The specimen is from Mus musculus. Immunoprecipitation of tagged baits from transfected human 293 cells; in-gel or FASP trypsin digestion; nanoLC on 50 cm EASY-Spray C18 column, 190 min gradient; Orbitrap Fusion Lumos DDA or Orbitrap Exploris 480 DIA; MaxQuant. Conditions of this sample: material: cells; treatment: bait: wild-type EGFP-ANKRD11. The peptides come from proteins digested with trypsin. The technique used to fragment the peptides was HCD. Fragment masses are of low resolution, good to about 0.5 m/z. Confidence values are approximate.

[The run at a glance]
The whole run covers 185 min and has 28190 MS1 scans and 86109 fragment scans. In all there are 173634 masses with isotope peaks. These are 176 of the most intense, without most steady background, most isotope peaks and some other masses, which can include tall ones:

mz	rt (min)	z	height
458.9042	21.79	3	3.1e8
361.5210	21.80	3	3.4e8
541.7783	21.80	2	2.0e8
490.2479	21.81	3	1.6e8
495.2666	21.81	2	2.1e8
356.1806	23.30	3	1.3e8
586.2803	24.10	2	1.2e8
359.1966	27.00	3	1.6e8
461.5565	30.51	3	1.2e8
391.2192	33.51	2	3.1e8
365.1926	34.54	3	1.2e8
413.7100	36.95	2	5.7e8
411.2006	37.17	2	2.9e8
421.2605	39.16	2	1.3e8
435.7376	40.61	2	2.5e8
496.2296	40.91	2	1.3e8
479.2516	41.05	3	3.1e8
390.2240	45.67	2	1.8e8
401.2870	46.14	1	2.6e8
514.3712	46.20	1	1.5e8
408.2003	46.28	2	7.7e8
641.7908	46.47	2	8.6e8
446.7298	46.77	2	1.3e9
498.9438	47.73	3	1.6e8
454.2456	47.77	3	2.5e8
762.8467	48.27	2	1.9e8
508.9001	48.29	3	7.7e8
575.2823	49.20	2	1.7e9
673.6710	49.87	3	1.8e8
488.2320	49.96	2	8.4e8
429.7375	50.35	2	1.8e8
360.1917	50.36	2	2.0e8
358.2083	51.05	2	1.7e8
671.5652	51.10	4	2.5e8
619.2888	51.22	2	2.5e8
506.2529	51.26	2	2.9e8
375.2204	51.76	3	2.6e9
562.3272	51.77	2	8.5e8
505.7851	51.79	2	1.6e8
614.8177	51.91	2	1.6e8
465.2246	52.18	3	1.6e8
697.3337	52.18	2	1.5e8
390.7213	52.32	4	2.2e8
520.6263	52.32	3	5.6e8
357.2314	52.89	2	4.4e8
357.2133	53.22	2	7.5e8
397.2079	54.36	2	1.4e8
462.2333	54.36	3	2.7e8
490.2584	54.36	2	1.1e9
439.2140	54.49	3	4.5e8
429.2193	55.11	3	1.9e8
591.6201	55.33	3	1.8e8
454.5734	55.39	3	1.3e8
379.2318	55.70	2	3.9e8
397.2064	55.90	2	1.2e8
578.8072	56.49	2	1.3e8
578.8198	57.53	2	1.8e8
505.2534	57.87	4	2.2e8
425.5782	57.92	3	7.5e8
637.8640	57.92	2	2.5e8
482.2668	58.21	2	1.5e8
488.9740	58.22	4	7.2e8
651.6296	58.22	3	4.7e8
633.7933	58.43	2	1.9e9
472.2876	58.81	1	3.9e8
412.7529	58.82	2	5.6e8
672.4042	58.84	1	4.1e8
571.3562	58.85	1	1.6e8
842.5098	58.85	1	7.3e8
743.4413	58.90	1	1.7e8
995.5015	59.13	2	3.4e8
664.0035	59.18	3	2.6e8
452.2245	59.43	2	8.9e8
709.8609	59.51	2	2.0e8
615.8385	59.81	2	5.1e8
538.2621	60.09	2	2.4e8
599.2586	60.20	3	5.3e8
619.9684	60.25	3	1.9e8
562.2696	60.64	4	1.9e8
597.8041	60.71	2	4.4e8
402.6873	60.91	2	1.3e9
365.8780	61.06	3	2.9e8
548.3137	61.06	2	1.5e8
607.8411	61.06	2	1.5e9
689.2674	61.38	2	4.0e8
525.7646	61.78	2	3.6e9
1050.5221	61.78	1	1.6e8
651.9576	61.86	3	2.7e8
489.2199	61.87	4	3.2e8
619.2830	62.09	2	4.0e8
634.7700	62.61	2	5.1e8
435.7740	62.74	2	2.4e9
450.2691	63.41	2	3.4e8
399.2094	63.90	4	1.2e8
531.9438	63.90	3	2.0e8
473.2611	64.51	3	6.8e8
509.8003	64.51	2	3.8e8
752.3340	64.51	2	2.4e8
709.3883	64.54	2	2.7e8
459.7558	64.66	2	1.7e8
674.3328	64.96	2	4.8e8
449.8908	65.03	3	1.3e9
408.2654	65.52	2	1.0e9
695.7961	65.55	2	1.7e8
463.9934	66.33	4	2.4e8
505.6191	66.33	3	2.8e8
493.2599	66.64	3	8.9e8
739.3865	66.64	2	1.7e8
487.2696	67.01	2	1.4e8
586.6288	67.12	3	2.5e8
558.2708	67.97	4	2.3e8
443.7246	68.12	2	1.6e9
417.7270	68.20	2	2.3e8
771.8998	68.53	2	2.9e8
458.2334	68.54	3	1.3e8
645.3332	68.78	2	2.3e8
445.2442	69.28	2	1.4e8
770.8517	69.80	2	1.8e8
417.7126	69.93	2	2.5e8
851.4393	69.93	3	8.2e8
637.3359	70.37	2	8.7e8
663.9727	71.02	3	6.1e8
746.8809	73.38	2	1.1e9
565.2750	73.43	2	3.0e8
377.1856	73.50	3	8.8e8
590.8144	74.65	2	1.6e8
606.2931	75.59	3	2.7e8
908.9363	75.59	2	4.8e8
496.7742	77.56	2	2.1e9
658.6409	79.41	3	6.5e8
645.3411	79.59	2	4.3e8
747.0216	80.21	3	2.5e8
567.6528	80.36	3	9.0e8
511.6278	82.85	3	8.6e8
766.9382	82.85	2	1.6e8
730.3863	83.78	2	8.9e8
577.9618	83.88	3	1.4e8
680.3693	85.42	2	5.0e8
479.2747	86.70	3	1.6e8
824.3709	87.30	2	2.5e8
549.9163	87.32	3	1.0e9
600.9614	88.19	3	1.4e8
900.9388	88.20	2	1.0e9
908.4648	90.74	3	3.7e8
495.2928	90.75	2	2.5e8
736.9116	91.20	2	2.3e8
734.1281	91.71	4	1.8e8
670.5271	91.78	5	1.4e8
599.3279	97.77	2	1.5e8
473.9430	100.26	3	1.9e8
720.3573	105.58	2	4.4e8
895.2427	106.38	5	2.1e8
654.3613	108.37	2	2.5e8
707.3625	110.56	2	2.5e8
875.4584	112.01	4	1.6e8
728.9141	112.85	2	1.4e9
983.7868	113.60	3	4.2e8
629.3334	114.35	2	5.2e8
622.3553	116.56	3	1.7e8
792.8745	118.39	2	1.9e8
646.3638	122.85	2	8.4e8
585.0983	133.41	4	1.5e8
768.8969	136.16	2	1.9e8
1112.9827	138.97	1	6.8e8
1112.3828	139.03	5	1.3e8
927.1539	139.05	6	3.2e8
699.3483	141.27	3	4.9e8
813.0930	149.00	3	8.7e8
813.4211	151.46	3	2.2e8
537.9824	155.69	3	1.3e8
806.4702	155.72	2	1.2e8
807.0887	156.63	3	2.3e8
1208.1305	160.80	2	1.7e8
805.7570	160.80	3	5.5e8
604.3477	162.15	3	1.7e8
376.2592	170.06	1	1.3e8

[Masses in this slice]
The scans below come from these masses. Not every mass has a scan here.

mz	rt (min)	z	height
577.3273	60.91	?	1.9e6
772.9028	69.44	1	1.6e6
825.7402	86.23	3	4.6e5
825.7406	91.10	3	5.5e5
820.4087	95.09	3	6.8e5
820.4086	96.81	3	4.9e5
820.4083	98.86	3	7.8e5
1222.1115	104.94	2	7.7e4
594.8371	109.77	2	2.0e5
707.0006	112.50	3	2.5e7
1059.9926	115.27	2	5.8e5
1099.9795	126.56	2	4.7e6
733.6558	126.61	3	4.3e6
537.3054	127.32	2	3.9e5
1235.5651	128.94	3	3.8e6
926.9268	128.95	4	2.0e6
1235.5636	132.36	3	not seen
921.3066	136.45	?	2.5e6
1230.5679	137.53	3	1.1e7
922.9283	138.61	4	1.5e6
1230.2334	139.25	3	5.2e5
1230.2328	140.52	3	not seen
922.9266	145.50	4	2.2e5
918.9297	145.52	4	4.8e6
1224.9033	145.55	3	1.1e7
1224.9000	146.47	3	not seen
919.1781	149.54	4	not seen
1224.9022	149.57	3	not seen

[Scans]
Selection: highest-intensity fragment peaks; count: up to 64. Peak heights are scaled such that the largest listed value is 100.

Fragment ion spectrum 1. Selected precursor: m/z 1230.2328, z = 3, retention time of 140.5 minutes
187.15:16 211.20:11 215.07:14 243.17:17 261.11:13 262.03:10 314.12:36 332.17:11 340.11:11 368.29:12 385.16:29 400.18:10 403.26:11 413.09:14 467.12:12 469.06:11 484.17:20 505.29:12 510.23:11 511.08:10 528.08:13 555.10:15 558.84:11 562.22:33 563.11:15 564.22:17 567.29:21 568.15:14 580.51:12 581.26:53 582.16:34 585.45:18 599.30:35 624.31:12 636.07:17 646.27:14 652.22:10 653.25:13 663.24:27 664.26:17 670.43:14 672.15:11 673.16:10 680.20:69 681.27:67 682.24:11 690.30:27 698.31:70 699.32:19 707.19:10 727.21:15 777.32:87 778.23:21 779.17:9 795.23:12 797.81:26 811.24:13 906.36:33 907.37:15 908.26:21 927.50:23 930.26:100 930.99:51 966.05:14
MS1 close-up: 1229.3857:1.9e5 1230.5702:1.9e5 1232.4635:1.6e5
Assignment: TIANQAVPFSAC[+57.0215]TM[+15.9949]LLDSEVYNMPLESQGDENK (0.60); or TIANQAVPFSAC[+57.0215]TMLLDSEVYNM[+15.9949]PLESQGDENK (0.40)
Positional isomers that this scan does not fully resolve.
Identified fragments for the first candidate: 187.15 (a2); 215.07 (b2); 243.17 (y2-H2O); 261.11 (y2); 400.18 (b4); 505.29 (y4); 510.23 (b5-H2O or y9²⁺); 558.84 (y10²⁺); 562.22 (y5); 563.11 (y5+i); 581.26 (b6-H2O); 599.30 (b6); 624.31 (y11²⁺); 690.30 (y6); 698.31 (b7); 699.32 (b7+i); 777.32 (y7); 778.23 (y7+i); 906.36 (y8); 907.37 (y8+i)

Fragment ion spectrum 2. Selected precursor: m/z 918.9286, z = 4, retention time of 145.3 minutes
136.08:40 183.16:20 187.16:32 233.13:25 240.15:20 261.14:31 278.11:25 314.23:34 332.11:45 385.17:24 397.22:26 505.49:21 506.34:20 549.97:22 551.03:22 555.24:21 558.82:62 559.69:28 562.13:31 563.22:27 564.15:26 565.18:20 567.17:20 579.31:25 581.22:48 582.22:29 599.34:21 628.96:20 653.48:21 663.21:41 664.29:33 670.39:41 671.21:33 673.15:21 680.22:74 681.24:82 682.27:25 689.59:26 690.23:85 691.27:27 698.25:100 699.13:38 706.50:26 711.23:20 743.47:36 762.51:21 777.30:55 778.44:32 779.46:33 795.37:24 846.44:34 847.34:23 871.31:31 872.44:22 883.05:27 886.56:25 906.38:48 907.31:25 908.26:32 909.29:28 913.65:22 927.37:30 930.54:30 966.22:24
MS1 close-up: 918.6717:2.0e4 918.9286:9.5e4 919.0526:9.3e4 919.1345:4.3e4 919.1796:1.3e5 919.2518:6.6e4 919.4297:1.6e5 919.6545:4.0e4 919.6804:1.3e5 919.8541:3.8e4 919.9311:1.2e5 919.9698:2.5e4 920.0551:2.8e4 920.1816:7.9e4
Assignment: TIANQAVPFSAC[+57.0215]TMLLDSEVYNMPLESQGDENK (0.90)
Identified fragments: 136.08 (immonium Y); 187.16 (a2); 261.14 (y2); 558.82 (y10²⁺); 562.13 (y5); 581.22 (b6-H2O); 599.34 (b6); 690.23 (y6); 691.27 (y6+i); 698.25 (b7); 699.13 (b7+i); 777.30 (y7); 778.44 (y7+i); 795.37 (b8); 906.38 (y8); 907.31 (y8+i)

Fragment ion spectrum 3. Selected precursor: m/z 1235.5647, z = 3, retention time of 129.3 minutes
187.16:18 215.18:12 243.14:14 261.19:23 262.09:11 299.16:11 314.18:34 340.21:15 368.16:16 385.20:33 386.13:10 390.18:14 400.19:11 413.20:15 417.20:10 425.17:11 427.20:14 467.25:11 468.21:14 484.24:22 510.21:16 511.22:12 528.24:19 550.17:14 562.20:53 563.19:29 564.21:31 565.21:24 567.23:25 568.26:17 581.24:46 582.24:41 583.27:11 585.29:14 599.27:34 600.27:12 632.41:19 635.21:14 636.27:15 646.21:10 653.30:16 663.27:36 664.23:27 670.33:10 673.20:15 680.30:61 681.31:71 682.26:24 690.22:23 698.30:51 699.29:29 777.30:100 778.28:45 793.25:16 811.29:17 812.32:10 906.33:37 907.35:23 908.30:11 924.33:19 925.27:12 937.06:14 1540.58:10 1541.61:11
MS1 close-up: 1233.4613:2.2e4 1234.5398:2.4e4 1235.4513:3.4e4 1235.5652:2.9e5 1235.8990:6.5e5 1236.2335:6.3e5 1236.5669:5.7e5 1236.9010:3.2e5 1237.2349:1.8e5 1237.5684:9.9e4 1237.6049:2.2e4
Compared with scan 2, the neutral mass is about 31.99 Da heavier. Recurring here: scan 2's b6, b7, y2, y5, y6, y7 and y8.
Assignment: TIANQAVPFSAC[+57.0215]TM[+15.9949]LLDSEVYNM[+15.9949]PLESQGDENK (0.90)
Identified fragments: 187.16 (a2); 215.18 (b2); 243.14 (y2-H2O); 261.19 (y2); 390.18 (y3); 400.19 (b4); 510.21 (b5-H2O or y9²⁺); 528.24 (b5); 562.20 (y5); 581.24 (b6-H2O); 599.27 (b6); 600.27 (b6+i); 632.41 (y11²⁺); 670.33 (a7); 673.20 (y6-NH3); 680.30 (b7-H2O); 681.31 (b7-NH3 or b13²⁺); 690.22 (y6); 698.30 (b7); 699.29 (b7+i); 777.30 (y7); 778.28 (y7+i); 906.33 (y8); 907.35 (y8+i); 1540.58 (y13); 1541.61 (y13+i)

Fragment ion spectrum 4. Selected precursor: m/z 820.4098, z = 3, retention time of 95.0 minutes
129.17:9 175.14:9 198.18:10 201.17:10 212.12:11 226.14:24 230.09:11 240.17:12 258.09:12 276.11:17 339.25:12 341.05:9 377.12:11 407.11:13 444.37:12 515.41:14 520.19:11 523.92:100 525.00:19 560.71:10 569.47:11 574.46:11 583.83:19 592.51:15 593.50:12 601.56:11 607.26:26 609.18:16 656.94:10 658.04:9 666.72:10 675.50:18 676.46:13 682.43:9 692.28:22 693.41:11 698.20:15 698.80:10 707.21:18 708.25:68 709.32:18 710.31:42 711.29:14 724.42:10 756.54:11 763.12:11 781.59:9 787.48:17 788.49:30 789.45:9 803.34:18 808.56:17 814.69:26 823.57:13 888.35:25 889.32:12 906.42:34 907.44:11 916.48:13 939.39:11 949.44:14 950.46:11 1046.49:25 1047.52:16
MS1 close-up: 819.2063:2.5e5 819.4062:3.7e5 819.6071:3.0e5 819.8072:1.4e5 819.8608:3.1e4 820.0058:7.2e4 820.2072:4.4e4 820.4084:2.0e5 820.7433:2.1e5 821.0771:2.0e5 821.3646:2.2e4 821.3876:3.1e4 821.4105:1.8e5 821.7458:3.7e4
Assignment: EQTLHTPVMM[+15.9949]QTPQLTSTIMR (0.55); or EQTLHTPVM[+15.9949]MQTPQLTSTIMR (0.40)
Positional isomers that this scan does not fully resolve.
Identified fragments for the first candidate: 175.14 (y1); 230.09 (a2); 258.09 (b2); 341.05 (b3-H2O); 520.19 (y4); 523.92 (y9²⁺); 574.46 (y10²⁺); 583.83 (b10-H2O²⁺); 607.26 (y5); 609.18 (b5); 656.94 (b11²⁺); 692.28 (b6-H2O); 693.41 (b6-H2O+i); 707.21 (b12²⁺); 708.25 (y6); 709.32 (y6+i); 710.31 (b6); 711.29 (b6+i); 803.34 (y7-H2O); 888.35 (b8-H2O); 889.32 (b8-H2O+i); 906.42 (b8); 907.44 (b8+i); 949.44 (y8); 950.46 (y8+i); 1046.49 (y9); 1047.52 (y9+i)

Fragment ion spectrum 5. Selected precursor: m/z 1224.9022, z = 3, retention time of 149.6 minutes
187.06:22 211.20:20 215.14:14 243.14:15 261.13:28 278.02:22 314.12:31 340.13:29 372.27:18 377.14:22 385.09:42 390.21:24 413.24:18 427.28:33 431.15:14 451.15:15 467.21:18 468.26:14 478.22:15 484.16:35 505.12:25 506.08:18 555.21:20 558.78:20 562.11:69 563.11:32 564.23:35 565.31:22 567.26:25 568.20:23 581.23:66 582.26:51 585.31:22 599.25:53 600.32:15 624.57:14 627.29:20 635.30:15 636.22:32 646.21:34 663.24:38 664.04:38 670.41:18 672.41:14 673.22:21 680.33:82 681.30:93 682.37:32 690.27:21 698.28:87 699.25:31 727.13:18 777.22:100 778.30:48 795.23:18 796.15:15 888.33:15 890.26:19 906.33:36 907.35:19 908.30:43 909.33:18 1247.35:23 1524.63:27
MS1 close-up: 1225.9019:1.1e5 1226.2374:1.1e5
The same neutral mass as scan 2, in a different charge state, but 4 min later. The peaks in common include scan 2's b7, b8, y2, y5, y6, y7, y8 and y10²⁺.
Assignment: TIANQAVPFSAC[+57.0215]TMLLDSEVYNMPLESQGDENK (0.90)
Identified fragments: 187.06 (a2); 215.14 (b2); 243.14 (y2-H2O); 261.13 (y2); 390.21 (y3); 505.12 (y4); 558.78 (y10²⁺); 562.11 (y5); 563.11 (y5+i); 581.23 (b6-H2O); 599.25 (b6); 600.32 (b6+i); 673.22 (y6-NH3); 680.33 (b7-H2O); 690.27 (y6); 698.28 (b7); 699.25 (b7+i); 777.22 (y7); 778.30 (y7+i); 795.23 (b8); 888.33 (y8-H2O); 906.33 (y8); 907.35 (y8+i); 908.30 (b17-H2O²⁺); 1247.35 (y11); 1524.63 (y13)

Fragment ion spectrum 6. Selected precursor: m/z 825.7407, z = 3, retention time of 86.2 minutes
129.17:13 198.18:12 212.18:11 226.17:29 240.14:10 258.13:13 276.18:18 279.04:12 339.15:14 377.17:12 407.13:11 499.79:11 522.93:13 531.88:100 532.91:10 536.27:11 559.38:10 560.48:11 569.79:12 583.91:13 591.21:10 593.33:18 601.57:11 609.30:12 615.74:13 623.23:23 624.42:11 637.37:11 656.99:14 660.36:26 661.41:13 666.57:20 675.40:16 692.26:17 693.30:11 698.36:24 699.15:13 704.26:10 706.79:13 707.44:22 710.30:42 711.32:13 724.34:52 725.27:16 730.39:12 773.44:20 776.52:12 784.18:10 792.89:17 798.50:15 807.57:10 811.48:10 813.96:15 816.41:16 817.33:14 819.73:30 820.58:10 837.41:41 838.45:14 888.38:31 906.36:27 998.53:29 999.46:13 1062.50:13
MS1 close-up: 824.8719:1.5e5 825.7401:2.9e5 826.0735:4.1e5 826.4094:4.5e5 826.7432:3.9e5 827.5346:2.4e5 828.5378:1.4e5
Assignment: EQTLHTPVMM[+15.9949]QTPQLTSTIM[+15.9949]R (0.50); or EQTLHTPVM[+15.9949]MQTPQLTSTIM[+15.9949]R (0.50)
Positional isomers that this scan does not fully resolve.
Identified fragments for the first candidate: 258.13 (b2); 531.88 (y9²⁺); 536.27 (y4); 583.91 (b10-H2O²⁺); 591.21 (b5-H2O); 609.30 (b5); 623.23 (y5); 624.42 (y5+i); 656.99 (b11²⁺); 692.26 (b6-H2O); 707.44 (b12²⁺); 710.30 (b6); 711.32 (b6+i); 724.34 (y6); 725.27 (y6+i); 837.41 (y7); 838.45 (y7+i); 888.38 (b8-H2O); 906.36 (b8); 1062.50 (y9)

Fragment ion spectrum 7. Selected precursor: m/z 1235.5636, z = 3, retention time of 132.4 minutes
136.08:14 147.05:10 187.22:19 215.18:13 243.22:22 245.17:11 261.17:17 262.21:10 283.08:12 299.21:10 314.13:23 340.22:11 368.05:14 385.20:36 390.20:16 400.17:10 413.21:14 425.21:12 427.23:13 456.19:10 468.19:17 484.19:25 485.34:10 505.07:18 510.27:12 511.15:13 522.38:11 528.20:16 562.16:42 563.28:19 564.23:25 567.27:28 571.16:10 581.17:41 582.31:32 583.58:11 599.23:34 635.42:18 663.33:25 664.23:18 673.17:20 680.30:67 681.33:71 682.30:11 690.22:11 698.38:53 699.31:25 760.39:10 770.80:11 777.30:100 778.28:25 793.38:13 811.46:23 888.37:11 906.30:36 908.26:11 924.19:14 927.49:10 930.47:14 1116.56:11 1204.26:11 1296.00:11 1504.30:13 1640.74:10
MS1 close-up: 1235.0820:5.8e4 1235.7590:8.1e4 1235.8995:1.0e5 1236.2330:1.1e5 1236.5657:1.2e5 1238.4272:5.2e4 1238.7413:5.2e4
The same precursor as scan 3, but 3 min later. Shared peaks include scan 3's b6, b7, y2, y3, y5, y6, y7 and y8.
Assignment: TIANQAVPFSAC[+57.0215]TM[+15.9949]LLDSEVYNM[+15.9949]PLESQGDENK (0.99)
Identified fragments: 136.08 (immonium Y); 147.05 (y1); 215.18 (b2); 261.17 (y2); 390.20 (y3); 400.17 (b4); 505.07 (y4); 510.27 (y9²⁺ or b5-H2O); 511.15 (b5-NH3); 528.20 (b5); 562.16 (y5); 563.28 (y5+i); 581.17 (b6-H2O); 599.23 (b6); 673.17 (y6-NH3); 680.30 (b7-H2O); 681.33 (b7-NH3 or b13²⁺); 690.22 (y6); 698.38 (b7); 699.31 (b7+i); 770.80 (y13²⁺); 777.30 (y7); 778.28 (y7+i); 811.46 (b15²⁺ or y14-H2O²⁺); 888.37 (y8-H2O); 906.30 (y8); 1116.56 (y10); 1504.30 (y26²⁺)

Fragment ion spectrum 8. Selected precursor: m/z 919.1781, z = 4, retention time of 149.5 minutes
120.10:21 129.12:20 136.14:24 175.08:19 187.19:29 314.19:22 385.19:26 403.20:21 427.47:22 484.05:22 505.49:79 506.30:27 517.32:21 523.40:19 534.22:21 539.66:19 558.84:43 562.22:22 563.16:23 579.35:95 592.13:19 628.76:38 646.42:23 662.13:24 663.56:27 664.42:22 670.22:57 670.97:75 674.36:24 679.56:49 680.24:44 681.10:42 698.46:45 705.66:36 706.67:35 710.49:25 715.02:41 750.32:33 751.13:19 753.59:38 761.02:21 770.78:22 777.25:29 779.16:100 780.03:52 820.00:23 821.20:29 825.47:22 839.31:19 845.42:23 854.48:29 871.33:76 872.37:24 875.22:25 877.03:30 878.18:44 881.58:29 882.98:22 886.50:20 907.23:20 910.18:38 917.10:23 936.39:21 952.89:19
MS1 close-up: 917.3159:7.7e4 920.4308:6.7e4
Assignment: TIANQAVPFSAC[+57.0215]TMLLDSEVYNMPLESQGDENK isolated at M+1 (0.60)
Identified fragments: 120.10 (immonium F); 129.12 (y1-H2O); 136.14 (immonium Y); 187.19 (a2); 505.49 (y4); 506.30 (y4+i); 558.84 (y10²⁺); 562.22 (y5); 698.46 (b7); 777.25 (y7); 877.03 (y15²⁺)

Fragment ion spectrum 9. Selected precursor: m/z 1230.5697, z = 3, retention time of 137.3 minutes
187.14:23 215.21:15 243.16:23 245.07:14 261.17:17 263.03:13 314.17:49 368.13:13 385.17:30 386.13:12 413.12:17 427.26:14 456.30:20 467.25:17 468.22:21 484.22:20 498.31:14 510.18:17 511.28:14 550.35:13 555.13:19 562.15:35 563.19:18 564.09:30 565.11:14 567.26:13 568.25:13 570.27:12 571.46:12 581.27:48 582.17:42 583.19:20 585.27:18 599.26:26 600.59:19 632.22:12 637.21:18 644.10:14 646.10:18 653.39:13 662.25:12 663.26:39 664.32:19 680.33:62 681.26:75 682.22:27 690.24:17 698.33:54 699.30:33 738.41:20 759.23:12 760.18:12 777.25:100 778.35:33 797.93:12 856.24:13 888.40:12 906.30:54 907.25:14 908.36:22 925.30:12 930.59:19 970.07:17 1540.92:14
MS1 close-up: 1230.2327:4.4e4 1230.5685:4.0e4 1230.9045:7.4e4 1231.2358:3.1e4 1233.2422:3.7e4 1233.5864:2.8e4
Assignment: TIANQAVPFSAC[+57.0215]TMLLDSEVYNM[+15.9949]PLESQGDENK isolated at M+1 (0.85)
Identified fragments: 187.14 (a2); 215.21 (b2); 243.16 (y2-H2O); 261.17 (y2); 510.18 (b5-H2O or y9²⁺); 562.15 (y5); 581.27 (b6-H2O); 599.26 (b6); 632.22 (y11²⁺); 680.33 (b7-H2O); 681.26 (b7-NH3 or b13²⁺); 690.24 (y6); 698.33 (b7); 759.23 (y7-H2O); 777.25 (y7); 778.35 (y7+i); 888.40 (y8-H2O); 906.30 (y8); 907.25 (y8+i); 908.36 (b17-H2O²⁺)

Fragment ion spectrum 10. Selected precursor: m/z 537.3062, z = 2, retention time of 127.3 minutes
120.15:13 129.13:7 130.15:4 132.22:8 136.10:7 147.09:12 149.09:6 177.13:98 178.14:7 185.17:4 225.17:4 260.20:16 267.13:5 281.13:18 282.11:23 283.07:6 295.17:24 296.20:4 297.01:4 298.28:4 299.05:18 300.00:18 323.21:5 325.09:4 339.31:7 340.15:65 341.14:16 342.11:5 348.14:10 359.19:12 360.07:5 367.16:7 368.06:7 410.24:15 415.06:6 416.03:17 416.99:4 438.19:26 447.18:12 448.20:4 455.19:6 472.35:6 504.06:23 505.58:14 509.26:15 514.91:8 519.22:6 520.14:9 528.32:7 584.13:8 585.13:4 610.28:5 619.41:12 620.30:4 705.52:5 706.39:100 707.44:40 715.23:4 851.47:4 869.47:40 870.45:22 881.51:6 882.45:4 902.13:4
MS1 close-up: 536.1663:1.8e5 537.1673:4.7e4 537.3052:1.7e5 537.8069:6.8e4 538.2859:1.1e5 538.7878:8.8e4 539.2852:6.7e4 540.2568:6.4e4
Assignment: [+57.0215]-FYSFLVLK (0.85)
Identified fragments: 120.15 (immonium F); 129.13 (y1-H2O); 136.10 (immonium Y); 147.09 (y1); 177.13 (a1); 260.20 (y2); 340.15 (a2); 359.19 (y3); 455.19 (b3); 472.35 (y4); 528.32 (prec-H2O²⁺); 584.13 (b4-H2O); 619.41 (y5); 620.30 (y5+i); 706.39 (y6); 707.44 (y6+i); 715.23 (b5); 851.47 (y7-H2O); 869.47 (y7); 870.45 (y7+i)

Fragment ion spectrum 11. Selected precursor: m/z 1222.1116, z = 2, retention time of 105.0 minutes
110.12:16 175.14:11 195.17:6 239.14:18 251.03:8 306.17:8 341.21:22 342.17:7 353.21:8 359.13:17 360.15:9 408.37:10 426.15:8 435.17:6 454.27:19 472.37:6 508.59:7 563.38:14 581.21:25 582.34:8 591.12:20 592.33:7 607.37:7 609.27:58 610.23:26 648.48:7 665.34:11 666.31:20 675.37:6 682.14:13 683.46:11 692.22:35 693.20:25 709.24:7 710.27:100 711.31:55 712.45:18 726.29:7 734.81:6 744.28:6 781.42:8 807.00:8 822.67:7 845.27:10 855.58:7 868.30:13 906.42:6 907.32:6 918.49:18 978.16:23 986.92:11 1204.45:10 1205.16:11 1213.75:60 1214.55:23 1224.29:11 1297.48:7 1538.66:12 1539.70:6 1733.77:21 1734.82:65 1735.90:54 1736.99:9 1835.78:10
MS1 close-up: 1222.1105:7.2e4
Assignment: EQTLHTPVMMQTPQLTSTIMR (0.98)
Identified fragments: 110.12 (immonium H); 175.14 (y1); 306.17 (y2); 341.21 (b3-H2O); 359.13 (b3); 454.27 (b4-H2O); 472.37 (b4); 581.21 (a5); 591.12 (b5-H2O); 607.37 (y5); 609.27 (b5); 610.23 (b5+i); 682.14 (a6); 692.22 (b6-H2O); 710.27 (b6); 711.31 (b6+i); 906.42 (b8); 986.92 (y17²⁺); 1733.77 (y15)

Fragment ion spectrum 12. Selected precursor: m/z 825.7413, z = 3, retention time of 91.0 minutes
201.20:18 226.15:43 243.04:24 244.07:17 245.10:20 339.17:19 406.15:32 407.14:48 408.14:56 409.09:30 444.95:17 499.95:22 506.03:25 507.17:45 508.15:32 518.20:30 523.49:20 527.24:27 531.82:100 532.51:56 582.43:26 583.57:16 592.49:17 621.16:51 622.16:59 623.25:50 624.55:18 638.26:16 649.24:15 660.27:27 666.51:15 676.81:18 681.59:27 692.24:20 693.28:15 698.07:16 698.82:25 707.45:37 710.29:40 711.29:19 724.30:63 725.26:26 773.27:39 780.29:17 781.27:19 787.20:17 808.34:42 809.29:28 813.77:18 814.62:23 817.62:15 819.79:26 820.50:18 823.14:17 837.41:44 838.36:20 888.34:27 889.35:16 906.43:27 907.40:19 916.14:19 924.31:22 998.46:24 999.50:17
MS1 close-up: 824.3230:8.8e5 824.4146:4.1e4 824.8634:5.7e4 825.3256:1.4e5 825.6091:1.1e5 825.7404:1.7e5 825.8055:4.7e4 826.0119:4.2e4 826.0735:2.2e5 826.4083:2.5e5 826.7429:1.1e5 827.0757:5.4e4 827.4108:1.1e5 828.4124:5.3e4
Assignment: EQTLHTPVM[+15.9949]MQTPQLTSTIM[+15.9949]R (0.75); or EQTLHTPVMM[+15.9949]QTPQLTSTIM[+15.9949]R (0.15)
Positional isomers that this scan does not fully resolve.
Identified fragments for the first candidate: 527.24 (b9²⁺); 531.82 (y9²⁺); 582.43 (y10²⁺); 623.25 (y5); 692.24 (b6-H2O); 707.45 (b12²⁺); 710.29 (b6); 711.29 (b6+i); 724.30 (y6); 725.26 (y6+i); 837.41 (y7); 838.36 (y7+i); 906.43 (b8); 907.40 (b8+i)

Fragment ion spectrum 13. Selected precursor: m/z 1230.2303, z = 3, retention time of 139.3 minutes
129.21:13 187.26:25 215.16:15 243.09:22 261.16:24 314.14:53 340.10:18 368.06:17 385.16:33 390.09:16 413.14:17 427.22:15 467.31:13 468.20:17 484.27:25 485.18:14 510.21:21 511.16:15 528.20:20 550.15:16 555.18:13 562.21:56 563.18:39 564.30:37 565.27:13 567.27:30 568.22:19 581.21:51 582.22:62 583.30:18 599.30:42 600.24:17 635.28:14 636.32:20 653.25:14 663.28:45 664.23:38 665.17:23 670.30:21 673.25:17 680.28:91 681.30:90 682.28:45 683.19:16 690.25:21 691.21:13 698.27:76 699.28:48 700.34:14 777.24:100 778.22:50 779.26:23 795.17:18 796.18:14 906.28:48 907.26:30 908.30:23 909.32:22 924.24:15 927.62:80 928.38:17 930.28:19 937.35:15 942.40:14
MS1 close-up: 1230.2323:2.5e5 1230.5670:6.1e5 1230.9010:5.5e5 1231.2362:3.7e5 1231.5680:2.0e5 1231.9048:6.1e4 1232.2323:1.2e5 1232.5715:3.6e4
Relative to scan 7, this peptide measures about 16.00 Da lighter. Shared peaks include scan 7's b6, b7, y2, y3, y5, y6, y7 and y8.
Assignment: TIANQAVPFSAC[+57.0215]TMLLDSEVYNM[+15.9949]PLESQGDENK (0.80); or TIANQAVPFSAC[+57.0215]TM[+15.9949]LLDSEVYNMPLESQGDENK (0.10)
Positional isomers that this scan does not fully resolve.
Identified fragments for the first candidate: 215.16 (b2); 243.09 (y2-H2O); 261.16 (y2); 390.09 (y3); 510.21 (b5-H2O or y9²⁺); 528.20 (b5); 562.21 (y5); 581.21 (b6-H2O); 582.22 (b6-NH3); 583.30 (b6-NH3+i); 599.30 (b6); 600.24 (b6+i); 670.30 (a7); 673.25 (y6-NH3); 680.28 (b7-H2O); 690.25 (y6); 698.27 (b7); 777.24 (y7); 778.22 (y7+i); 906.28 (y8); 907.26 (y8+i); 942.40 (b9)

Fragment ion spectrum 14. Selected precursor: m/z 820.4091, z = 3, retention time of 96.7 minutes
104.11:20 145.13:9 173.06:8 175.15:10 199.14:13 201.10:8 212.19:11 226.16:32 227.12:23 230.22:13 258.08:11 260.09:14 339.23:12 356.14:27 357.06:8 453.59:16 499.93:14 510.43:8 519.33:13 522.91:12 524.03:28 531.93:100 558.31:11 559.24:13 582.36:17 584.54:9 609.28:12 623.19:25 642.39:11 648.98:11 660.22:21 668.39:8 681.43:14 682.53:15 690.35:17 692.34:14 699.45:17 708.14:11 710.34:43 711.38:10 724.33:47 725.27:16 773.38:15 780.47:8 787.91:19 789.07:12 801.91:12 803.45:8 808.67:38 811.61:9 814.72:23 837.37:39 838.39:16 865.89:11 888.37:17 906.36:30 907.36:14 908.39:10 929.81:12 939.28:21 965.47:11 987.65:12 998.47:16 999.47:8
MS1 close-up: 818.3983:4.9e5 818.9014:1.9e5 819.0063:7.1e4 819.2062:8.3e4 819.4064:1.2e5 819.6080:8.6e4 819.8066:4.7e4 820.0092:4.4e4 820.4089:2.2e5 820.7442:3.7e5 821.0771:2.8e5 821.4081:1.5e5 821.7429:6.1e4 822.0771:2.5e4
Compared with scan 11, this peptide measures about 16.00 Da heavier. Shared peaks include scan 11's b5, b6, b8 and y1. Shifted by that mass: that scan's y5 to 623.19.
Assignment: EQTLHTPVMMQTPQLTSTIM[+15.9949]R (0.99)
Identified fragments: 104.11 (immonium M); 175.15 (y1); 258.08 (b2); 519.33 (b9²⁺); 531.93 (y9²⁺); 582.36 (y10²⁺); 609.28 (b5); 623.19 (y5); 648.98 (b11²⁺); 699.45 (b12²⁺); 710.34 (b6); 711.38 (b6+i); 724.33 (y6); 725.27 (y6+i); 837.37 (y7); 838.39 (y7+i); 888.37 (b8-H2O); 906.36 (b8); 907.36 (b8+i); 965.47 (y8)

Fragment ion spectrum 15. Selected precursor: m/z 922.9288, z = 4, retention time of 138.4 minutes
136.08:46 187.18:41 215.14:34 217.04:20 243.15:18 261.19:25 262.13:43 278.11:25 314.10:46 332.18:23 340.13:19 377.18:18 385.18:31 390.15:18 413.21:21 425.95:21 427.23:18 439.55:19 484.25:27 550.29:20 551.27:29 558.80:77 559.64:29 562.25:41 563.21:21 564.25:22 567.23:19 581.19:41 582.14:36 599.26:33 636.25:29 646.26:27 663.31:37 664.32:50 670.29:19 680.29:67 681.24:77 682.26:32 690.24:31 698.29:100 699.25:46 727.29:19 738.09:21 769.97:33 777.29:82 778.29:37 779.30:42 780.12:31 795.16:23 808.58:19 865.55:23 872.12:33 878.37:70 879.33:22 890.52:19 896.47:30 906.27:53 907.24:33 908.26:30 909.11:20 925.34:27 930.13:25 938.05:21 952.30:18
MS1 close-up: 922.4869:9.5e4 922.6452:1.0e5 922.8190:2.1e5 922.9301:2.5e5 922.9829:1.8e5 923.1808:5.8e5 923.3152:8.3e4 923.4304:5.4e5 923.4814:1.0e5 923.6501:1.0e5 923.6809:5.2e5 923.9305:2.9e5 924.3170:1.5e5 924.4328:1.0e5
Assignment: TIANQAVPFSAC[+57.0215]TMLLDSEVYNM[+15.9949]PLESQGDENK (0.45); or TIANQAVPFSAC[+57.0215]TM[+15.9949]LLDSEVYNMPLESQGDENK (0.45)
Positional isomers that this scan does not fully resolve.
Identified fragments for the first candidate: 136.08 (immonium Y); 187.18 (a2); 215.14 (b2); 243.15 (y2-H2O); 261.19 (y2); 390.15 (y3); 558.80 (y10²⁺); 562.25 (y5); 599.26 (b6); 680.29 (b7-H2O); 690.24 (y6); 698.29 (b7); 699.25 (b7+i); 777.29 (y7); 778.29 (y7+i); 906.27 (y8); 907.24 (y8+i)

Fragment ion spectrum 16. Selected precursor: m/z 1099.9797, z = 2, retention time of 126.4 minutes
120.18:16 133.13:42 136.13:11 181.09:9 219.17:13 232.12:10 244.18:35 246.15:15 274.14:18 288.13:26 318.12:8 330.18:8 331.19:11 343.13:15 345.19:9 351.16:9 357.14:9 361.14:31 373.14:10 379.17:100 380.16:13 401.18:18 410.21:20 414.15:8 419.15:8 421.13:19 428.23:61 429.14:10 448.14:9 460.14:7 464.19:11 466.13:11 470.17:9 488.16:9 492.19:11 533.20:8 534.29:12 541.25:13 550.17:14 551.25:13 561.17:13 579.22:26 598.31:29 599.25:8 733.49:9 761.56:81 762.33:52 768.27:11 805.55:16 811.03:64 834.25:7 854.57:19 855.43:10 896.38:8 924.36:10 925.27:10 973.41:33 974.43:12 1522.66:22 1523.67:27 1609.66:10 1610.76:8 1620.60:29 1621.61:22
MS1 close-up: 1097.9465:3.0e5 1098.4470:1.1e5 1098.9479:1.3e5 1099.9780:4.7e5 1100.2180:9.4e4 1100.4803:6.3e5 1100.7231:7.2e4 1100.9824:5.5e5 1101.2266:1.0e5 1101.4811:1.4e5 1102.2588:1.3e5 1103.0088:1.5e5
Assignment: FAC[+57.0215]LSPGYYS[+79.9663]PDYGIPSPK (0.98)
Identified fragments: 136.13 (immonium Y); 219.17 (b2); 244.18 (y2); 331.19 (y3); 351.16 (a3); 361.14 (b3-H2O); 379.17 (b3); 380.16 (b3+i); 410.21 (y4-H2O); 428.23 (y4); 429.14 (y4+i); 464.19 (a4); 492.19 (b4); 541.25 (y5); 561.17 (b5-H2O); 579.22 (b5); 598.31 (y6); 599.25 (y6+i); 761.56 (y7); 805.55 (y15-H3PO4²⁺); 811.03 (y14²⁺); 854.57 (y15²⁺); 896.38 (b8); 973.41 (y9); 974.43 (y9+i); 1522.66 (y14-H3PO4); 1523.67 (y13); 1609.66 (y15-H3PO4); 1610.76 (y15-H3PO4+i); 1620.60 (y14); 1621.61 (y14+i)

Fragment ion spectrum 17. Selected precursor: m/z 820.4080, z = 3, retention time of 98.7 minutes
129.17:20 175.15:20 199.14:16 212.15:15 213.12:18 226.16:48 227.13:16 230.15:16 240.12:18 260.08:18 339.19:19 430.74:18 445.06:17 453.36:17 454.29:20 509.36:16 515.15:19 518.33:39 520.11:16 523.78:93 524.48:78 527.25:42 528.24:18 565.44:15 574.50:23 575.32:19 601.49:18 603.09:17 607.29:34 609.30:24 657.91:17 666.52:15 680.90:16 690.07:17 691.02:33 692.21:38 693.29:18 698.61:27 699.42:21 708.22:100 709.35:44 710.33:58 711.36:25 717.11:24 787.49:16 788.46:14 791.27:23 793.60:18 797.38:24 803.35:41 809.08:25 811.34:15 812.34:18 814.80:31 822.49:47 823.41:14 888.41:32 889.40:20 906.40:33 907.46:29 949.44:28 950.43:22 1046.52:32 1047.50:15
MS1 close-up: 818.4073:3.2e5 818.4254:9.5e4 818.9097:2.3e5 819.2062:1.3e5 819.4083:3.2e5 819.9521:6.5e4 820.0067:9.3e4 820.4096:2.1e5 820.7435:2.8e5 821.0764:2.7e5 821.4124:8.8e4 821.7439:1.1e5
The same precursor as scan 14, but 2 min later. A modification may sit on another residue here, which would move the fragments between the two sites. Shared peaks include that scan's b5, b6, b8 and y1.
Assignment: EQTLHTPVM[+15.9949]MQTPQLTSTIMR (0.80); or EQTLHTPVMM[+15.9949]QTPQLTSTIMR (0.20)
Positional isomers that this scan does not fully resolve.
Identified fragments for the first candidate: 175.15 (y1); 230.15 (a2); 240.12 (b2-H2O); 520.11 (y4); 523.78 (y9²⁺); 527.25 (b9²⁺); 565.44 (y10-H2O²⁺); 574.50 (y10²⁺); 607.29 (y5); 609.30 (b5); 708.22 (y6); 709.35 (y6+i); 710.33 (b6); 711.36 (b6+i); 803.35 (y7-H2O); 888.41 (b8-H2O); 906.40 (b8); 949.44 (y8); 1046.52 (y9); 1047.50 (y9+i)

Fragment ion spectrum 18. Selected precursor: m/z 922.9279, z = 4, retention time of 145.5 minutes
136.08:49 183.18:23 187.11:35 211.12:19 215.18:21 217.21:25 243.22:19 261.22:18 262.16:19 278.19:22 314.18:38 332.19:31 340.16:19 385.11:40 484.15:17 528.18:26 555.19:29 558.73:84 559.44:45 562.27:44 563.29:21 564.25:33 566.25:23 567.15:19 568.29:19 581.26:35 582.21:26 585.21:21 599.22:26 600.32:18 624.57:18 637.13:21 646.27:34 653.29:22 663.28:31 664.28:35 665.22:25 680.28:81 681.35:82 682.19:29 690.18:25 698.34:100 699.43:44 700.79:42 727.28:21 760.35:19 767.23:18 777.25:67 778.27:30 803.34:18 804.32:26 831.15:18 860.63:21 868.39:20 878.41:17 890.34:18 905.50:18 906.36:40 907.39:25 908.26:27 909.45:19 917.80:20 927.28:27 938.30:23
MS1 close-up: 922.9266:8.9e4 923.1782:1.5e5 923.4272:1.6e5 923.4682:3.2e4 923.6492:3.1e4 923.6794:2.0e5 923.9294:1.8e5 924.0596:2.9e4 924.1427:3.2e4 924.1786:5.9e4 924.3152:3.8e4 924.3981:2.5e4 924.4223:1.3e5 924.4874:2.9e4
Relative to scan 7, the neutral mass is about 15.99 Da lighter. The peaks in common include that scan's b5, b6, b7, y2, y5, y6, y7 and y8.
Assignment: TIANQAVPFSAC[+57.0215]TMLLDSEVYNM[+15.9949]PLESQGDENK (0.55); or TIANQAVPFSAC[+57.0215]TM[+15.9949]LLDSEVYNMPLESQGDENK (0.35)
Positional isomers that this scan does not fully resolve.
Identified fragments for the first candidate: 136.08 (immonium Y); 187.11 (a2); 215.18 (b2); 261.22 (y2); 528.18 (b5); 558.73 (y10²⁺); 562.27 (y5); 563.29 (y5+i); 581.26 (b6-H2O); 599.22 (b6); 681.35 (b7-NH3 or b13²⁺); 690.18 (y6); 698.34 (b7); 699.43 (b7+i); 760.35 (y7-NH3); 777.25 (y7); 778.27 (y7+i); 906.36 (y8); 907.39 (y8+i); 917.80 (b17²⁺)

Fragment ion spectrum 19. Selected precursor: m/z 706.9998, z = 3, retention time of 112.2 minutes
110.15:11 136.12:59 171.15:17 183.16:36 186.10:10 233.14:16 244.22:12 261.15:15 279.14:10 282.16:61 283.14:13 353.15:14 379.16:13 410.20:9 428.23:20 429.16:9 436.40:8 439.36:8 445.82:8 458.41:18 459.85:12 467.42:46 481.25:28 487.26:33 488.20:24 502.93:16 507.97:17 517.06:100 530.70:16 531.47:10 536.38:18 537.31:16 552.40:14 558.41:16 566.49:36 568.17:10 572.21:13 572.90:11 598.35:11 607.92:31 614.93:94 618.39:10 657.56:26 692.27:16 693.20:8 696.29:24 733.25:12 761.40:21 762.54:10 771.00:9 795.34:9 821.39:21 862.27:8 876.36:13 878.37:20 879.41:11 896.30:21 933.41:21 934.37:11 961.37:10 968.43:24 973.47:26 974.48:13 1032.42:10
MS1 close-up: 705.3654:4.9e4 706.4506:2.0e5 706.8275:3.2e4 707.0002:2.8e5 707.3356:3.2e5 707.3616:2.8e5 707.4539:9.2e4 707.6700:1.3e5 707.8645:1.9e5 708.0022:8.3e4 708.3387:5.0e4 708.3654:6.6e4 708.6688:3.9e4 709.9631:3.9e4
Assignment: FAC[+57.0215]LSPGYYSPDYGIPSPK (0.50); or FAC[+57.0215]LSPGYYSPDYGLPSPK (0.50)
I/L variants: identical fragment masses.
Identified fragments for the first candidate: 136.12 (immonium Y); 244.22 (y2); 379.16 (b3); 410.20 (y4-H2O); 428.23 (y4); 487.26 (y9²⁺); 530.70 (y10²⁺ or b9²⁺); 598.35 (y6); 733.25 (b7); 761.40 (y7); 762.54 (y7+i); 771.00 (y14²⁺); 876.36 (y8); 878.37 (b8-H2O); 879.41 (b8-H2O+i); 896.30 (b8); 973.47 (y9); 974.48 (y9+i)

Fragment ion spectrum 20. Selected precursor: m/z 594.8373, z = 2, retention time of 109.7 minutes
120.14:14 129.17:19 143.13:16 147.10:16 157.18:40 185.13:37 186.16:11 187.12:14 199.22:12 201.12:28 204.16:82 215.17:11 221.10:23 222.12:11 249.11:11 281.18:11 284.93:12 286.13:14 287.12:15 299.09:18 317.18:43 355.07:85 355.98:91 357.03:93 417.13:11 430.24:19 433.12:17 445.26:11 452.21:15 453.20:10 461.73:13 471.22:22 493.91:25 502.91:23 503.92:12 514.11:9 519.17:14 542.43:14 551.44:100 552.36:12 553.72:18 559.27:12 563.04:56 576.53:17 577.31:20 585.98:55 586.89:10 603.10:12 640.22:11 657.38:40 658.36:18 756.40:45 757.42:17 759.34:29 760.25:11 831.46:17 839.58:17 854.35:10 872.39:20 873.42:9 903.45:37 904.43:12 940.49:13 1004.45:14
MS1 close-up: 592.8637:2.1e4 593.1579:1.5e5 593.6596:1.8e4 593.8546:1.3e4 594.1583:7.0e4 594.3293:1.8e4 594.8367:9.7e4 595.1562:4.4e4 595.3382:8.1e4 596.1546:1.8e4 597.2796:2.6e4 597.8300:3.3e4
Assignment: SPTM[+15.9949]VNLLLGK (0.99)
Identified fragments: 147.10 (y1); 157.18 (a2); 185.13 (b2); 204.16 (y2); 286.13 (b3); 299.09 (y3-H2O); 317.18 (y3); 430.24 (y4); 433.12 (b4); 452.21 (y8²⁺); 502.91 (y9²⁺); 514.11 (b5-H2O); 551.44 (y10²⁺); 585.98 (prec-H2O²⁺); 657.38 (y6); 658.36 (y6+i); 756.40 (y7); 757.42 (y7+i); 759.34 (b7); 760.25 (b7+i); 854.35 (b8-H2O); 872.39 (b8); 873.42 (b8+i); 903.45 (y8); 904.43 (y8+i); 1004.45 (y9)

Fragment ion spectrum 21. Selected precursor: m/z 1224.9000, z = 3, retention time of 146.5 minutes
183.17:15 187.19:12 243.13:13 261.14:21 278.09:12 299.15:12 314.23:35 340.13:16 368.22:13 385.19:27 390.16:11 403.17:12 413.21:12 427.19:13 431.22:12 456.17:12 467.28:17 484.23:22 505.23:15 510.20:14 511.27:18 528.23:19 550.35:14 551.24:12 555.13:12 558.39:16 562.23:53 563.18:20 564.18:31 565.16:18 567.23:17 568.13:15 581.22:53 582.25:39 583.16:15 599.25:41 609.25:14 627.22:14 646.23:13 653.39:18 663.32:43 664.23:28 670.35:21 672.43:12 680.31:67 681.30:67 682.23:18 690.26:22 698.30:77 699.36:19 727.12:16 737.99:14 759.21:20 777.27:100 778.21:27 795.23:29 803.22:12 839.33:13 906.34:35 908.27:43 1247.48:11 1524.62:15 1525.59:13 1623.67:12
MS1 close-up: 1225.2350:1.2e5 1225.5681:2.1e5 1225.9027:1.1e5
Same precursor as scan 5, but 3 min earlier. The peaks in common include scan 5's y3, y4, y5, y6, y7, y8, y11 and y13.
Assignment: TIANQAVPFSAC[+57.0215]TMLLDSEVYNMPLESQGDENK (0.99)
Identified fragments: 187.19 (a2); 243.13 (y2-H2O); 261.14 (y2); 390.16 (y3); 505.23 (y4); 510.20 (b5-H2O or y9²⁺); 511.27 (b5-NH3); 528.23 (b5); 562.23 (y5); 563.18 (y5+i); 581.22 (b6-H2O); 599.25 (b6); 670.35 (a7); 680.31 (b7-H2O); 690.26 (y6); 698.30 (b7); 699.36 (b7+i); 759.21 (y7-H2O); 777.27 (y7); 778.21 (y7+i); 906.34 (y8); 908.27 (b17-H2O²⁺); 1247.48 (y11); 1524.62 (y13); 1525.59 (y13+i); 1623.67 (y14)

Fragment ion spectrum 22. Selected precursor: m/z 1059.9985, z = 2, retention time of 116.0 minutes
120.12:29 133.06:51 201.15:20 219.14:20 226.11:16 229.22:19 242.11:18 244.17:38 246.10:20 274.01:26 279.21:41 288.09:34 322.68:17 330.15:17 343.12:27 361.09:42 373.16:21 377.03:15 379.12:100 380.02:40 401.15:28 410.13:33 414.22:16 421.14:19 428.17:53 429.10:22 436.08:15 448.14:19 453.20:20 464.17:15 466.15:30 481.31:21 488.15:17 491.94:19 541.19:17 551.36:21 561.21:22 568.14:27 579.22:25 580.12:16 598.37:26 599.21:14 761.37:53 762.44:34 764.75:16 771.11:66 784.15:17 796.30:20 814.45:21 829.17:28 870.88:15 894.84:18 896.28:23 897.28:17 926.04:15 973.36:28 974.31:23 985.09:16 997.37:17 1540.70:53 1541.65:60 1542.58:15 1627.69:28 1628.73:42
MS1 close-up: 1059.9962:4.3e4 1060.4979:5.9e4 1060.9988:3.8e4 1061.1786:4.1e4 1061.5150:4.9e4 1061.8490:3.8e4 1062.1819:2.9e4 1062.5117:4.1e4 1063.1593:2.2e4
Assignment: FAC[+57.0215]LSPGYYSPDYGIPSPK (0.50); or FAC[+57.0215]LSPGYYSPDYGLPSPK (0.50)
I/L variants: identical fragment masses.
Identified fragments for the first candidate: 201.15 (b2-H2O); 219.14 (b2); 226.11 (y2-H2O); 244.17 (y2); 361.09 (b3-H2O); 379.12 (b3); 428.17 (y4); 464.17 (a4); 541.19 (y5); 561.21 (b5-H2O); 579.22 (b5); 598.37 (y6); 761.37 (y7); 771.11 (y14²⁺); 814.45 (y15²⁺); 870.88 (y16²⁺); 896.28 (b8); 973.36 (y9); 1540.70 (y14); 1541.65 (y14+i); 1627.69 (y15)

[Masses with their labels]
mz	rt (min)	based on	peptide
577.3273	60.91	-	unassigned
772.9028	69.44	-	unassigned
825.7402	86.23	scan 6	EQTLHTPVMM[+15.9949]QTPQLTSTIM[+15.9949]R (site uncertain)
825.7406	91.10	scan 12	EQTLHTPVM[+15.9949]MQTPQLTSTIM[+15.9949]R (site uncertain)
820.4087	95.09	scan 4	EQTLHTPVMM[+15.9949]QTPQLTSTIMR (site uncertain)
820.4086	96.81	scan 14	EQTLHTPVMMQTPQLTSTIM[+15.9949]R
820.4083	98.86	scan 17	EQTLHTPVM[+15.9949]MQTPQLTSTIMR (site uncertain)
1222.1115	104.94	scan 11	EQTLHTPVMMQTPQLTSTIMR
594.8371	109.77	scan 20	SPTM[+15.9949]VNLLLGK
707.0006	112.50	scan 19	FAC[+57.0215]LSPGYYSPDYGIPSPK (I or L uncertain)
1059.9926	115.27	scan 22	FAC[+57.0215]LSPGYYSPDYGIPSPK (I or L uncertain)
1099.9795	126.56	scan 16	FAC[+57.0215]LSPGYYS[+79.9663]PDYGIPSPK
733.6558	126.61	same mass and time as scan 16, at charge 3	FAC[+57.0215]LSPGYYS[+79.9663]PDYGIPSPK
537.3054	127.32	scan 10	[+57.0215]-FYSFLVLK
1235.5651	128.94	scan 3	TIANQAVPFSAC[+57.0215]TM[+15.9949]LLDSEVYNM[+15.9949]PLESQGDENK
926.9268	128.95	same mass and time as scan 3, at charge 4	TIANQAVPFSAC[+57.0215]TM[+15.9949]LLDSEVYNM[+15.9949]PLESQGDENK
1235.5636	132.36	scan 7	TIANQAVPFSAC[+57.0215]TM[+15.9949]LLDSEVYNM[+15.9949]PLESQGDENK
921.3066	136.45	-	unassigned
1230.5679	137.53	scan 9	TIANQAVPFSAC[+57.0215]TMLLDSEVYNM[+15.9949]PLESQGDENK isolated at M+1
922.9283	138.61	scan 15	TIANQAVPFSAC[+57.0215]TMLLDSEVYNM[+15.9949]PLESQGDENK (site uncertain)
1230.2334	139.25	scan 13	TIANQAVPFSAC[+57.0215]TMLLDSEVYNM[+15.9949]PLESQGDENK (site uncertain)
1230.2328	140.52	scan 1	TIANQAVPFSAC[+57.0215]TM[+15.9949]LLDSEVYNMPLESQGDENK (site uncertain)
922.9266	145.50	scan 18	TIANQAVPFSAC[+57.0215]TMLLDSEVYNM[+15.9949]PLESQGDENK (site uncertain)
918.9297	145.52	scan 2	TIANQAVPFSAC[+57.0215]TMLLDSEVYNMPLESQGDENK
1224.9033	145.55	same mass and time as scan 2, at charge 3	TIANQAVPFSAC[+57.0215]TMLLDSEVYNMPLESQGDENK
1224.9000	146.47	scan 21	TIANQAVPFSAC[+57.0215]TMLLDSEVYNMPLESQGDENK
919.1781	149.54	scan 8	TIANQAVPFSAC[+57.0215]TMLLDSEVYNMPLESQGDENK isolated at M+1 (uncertain)
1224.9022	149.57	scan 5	TIANQAVPFSAC[+57.0215]TMLLDSEVYNMPLESQGDENK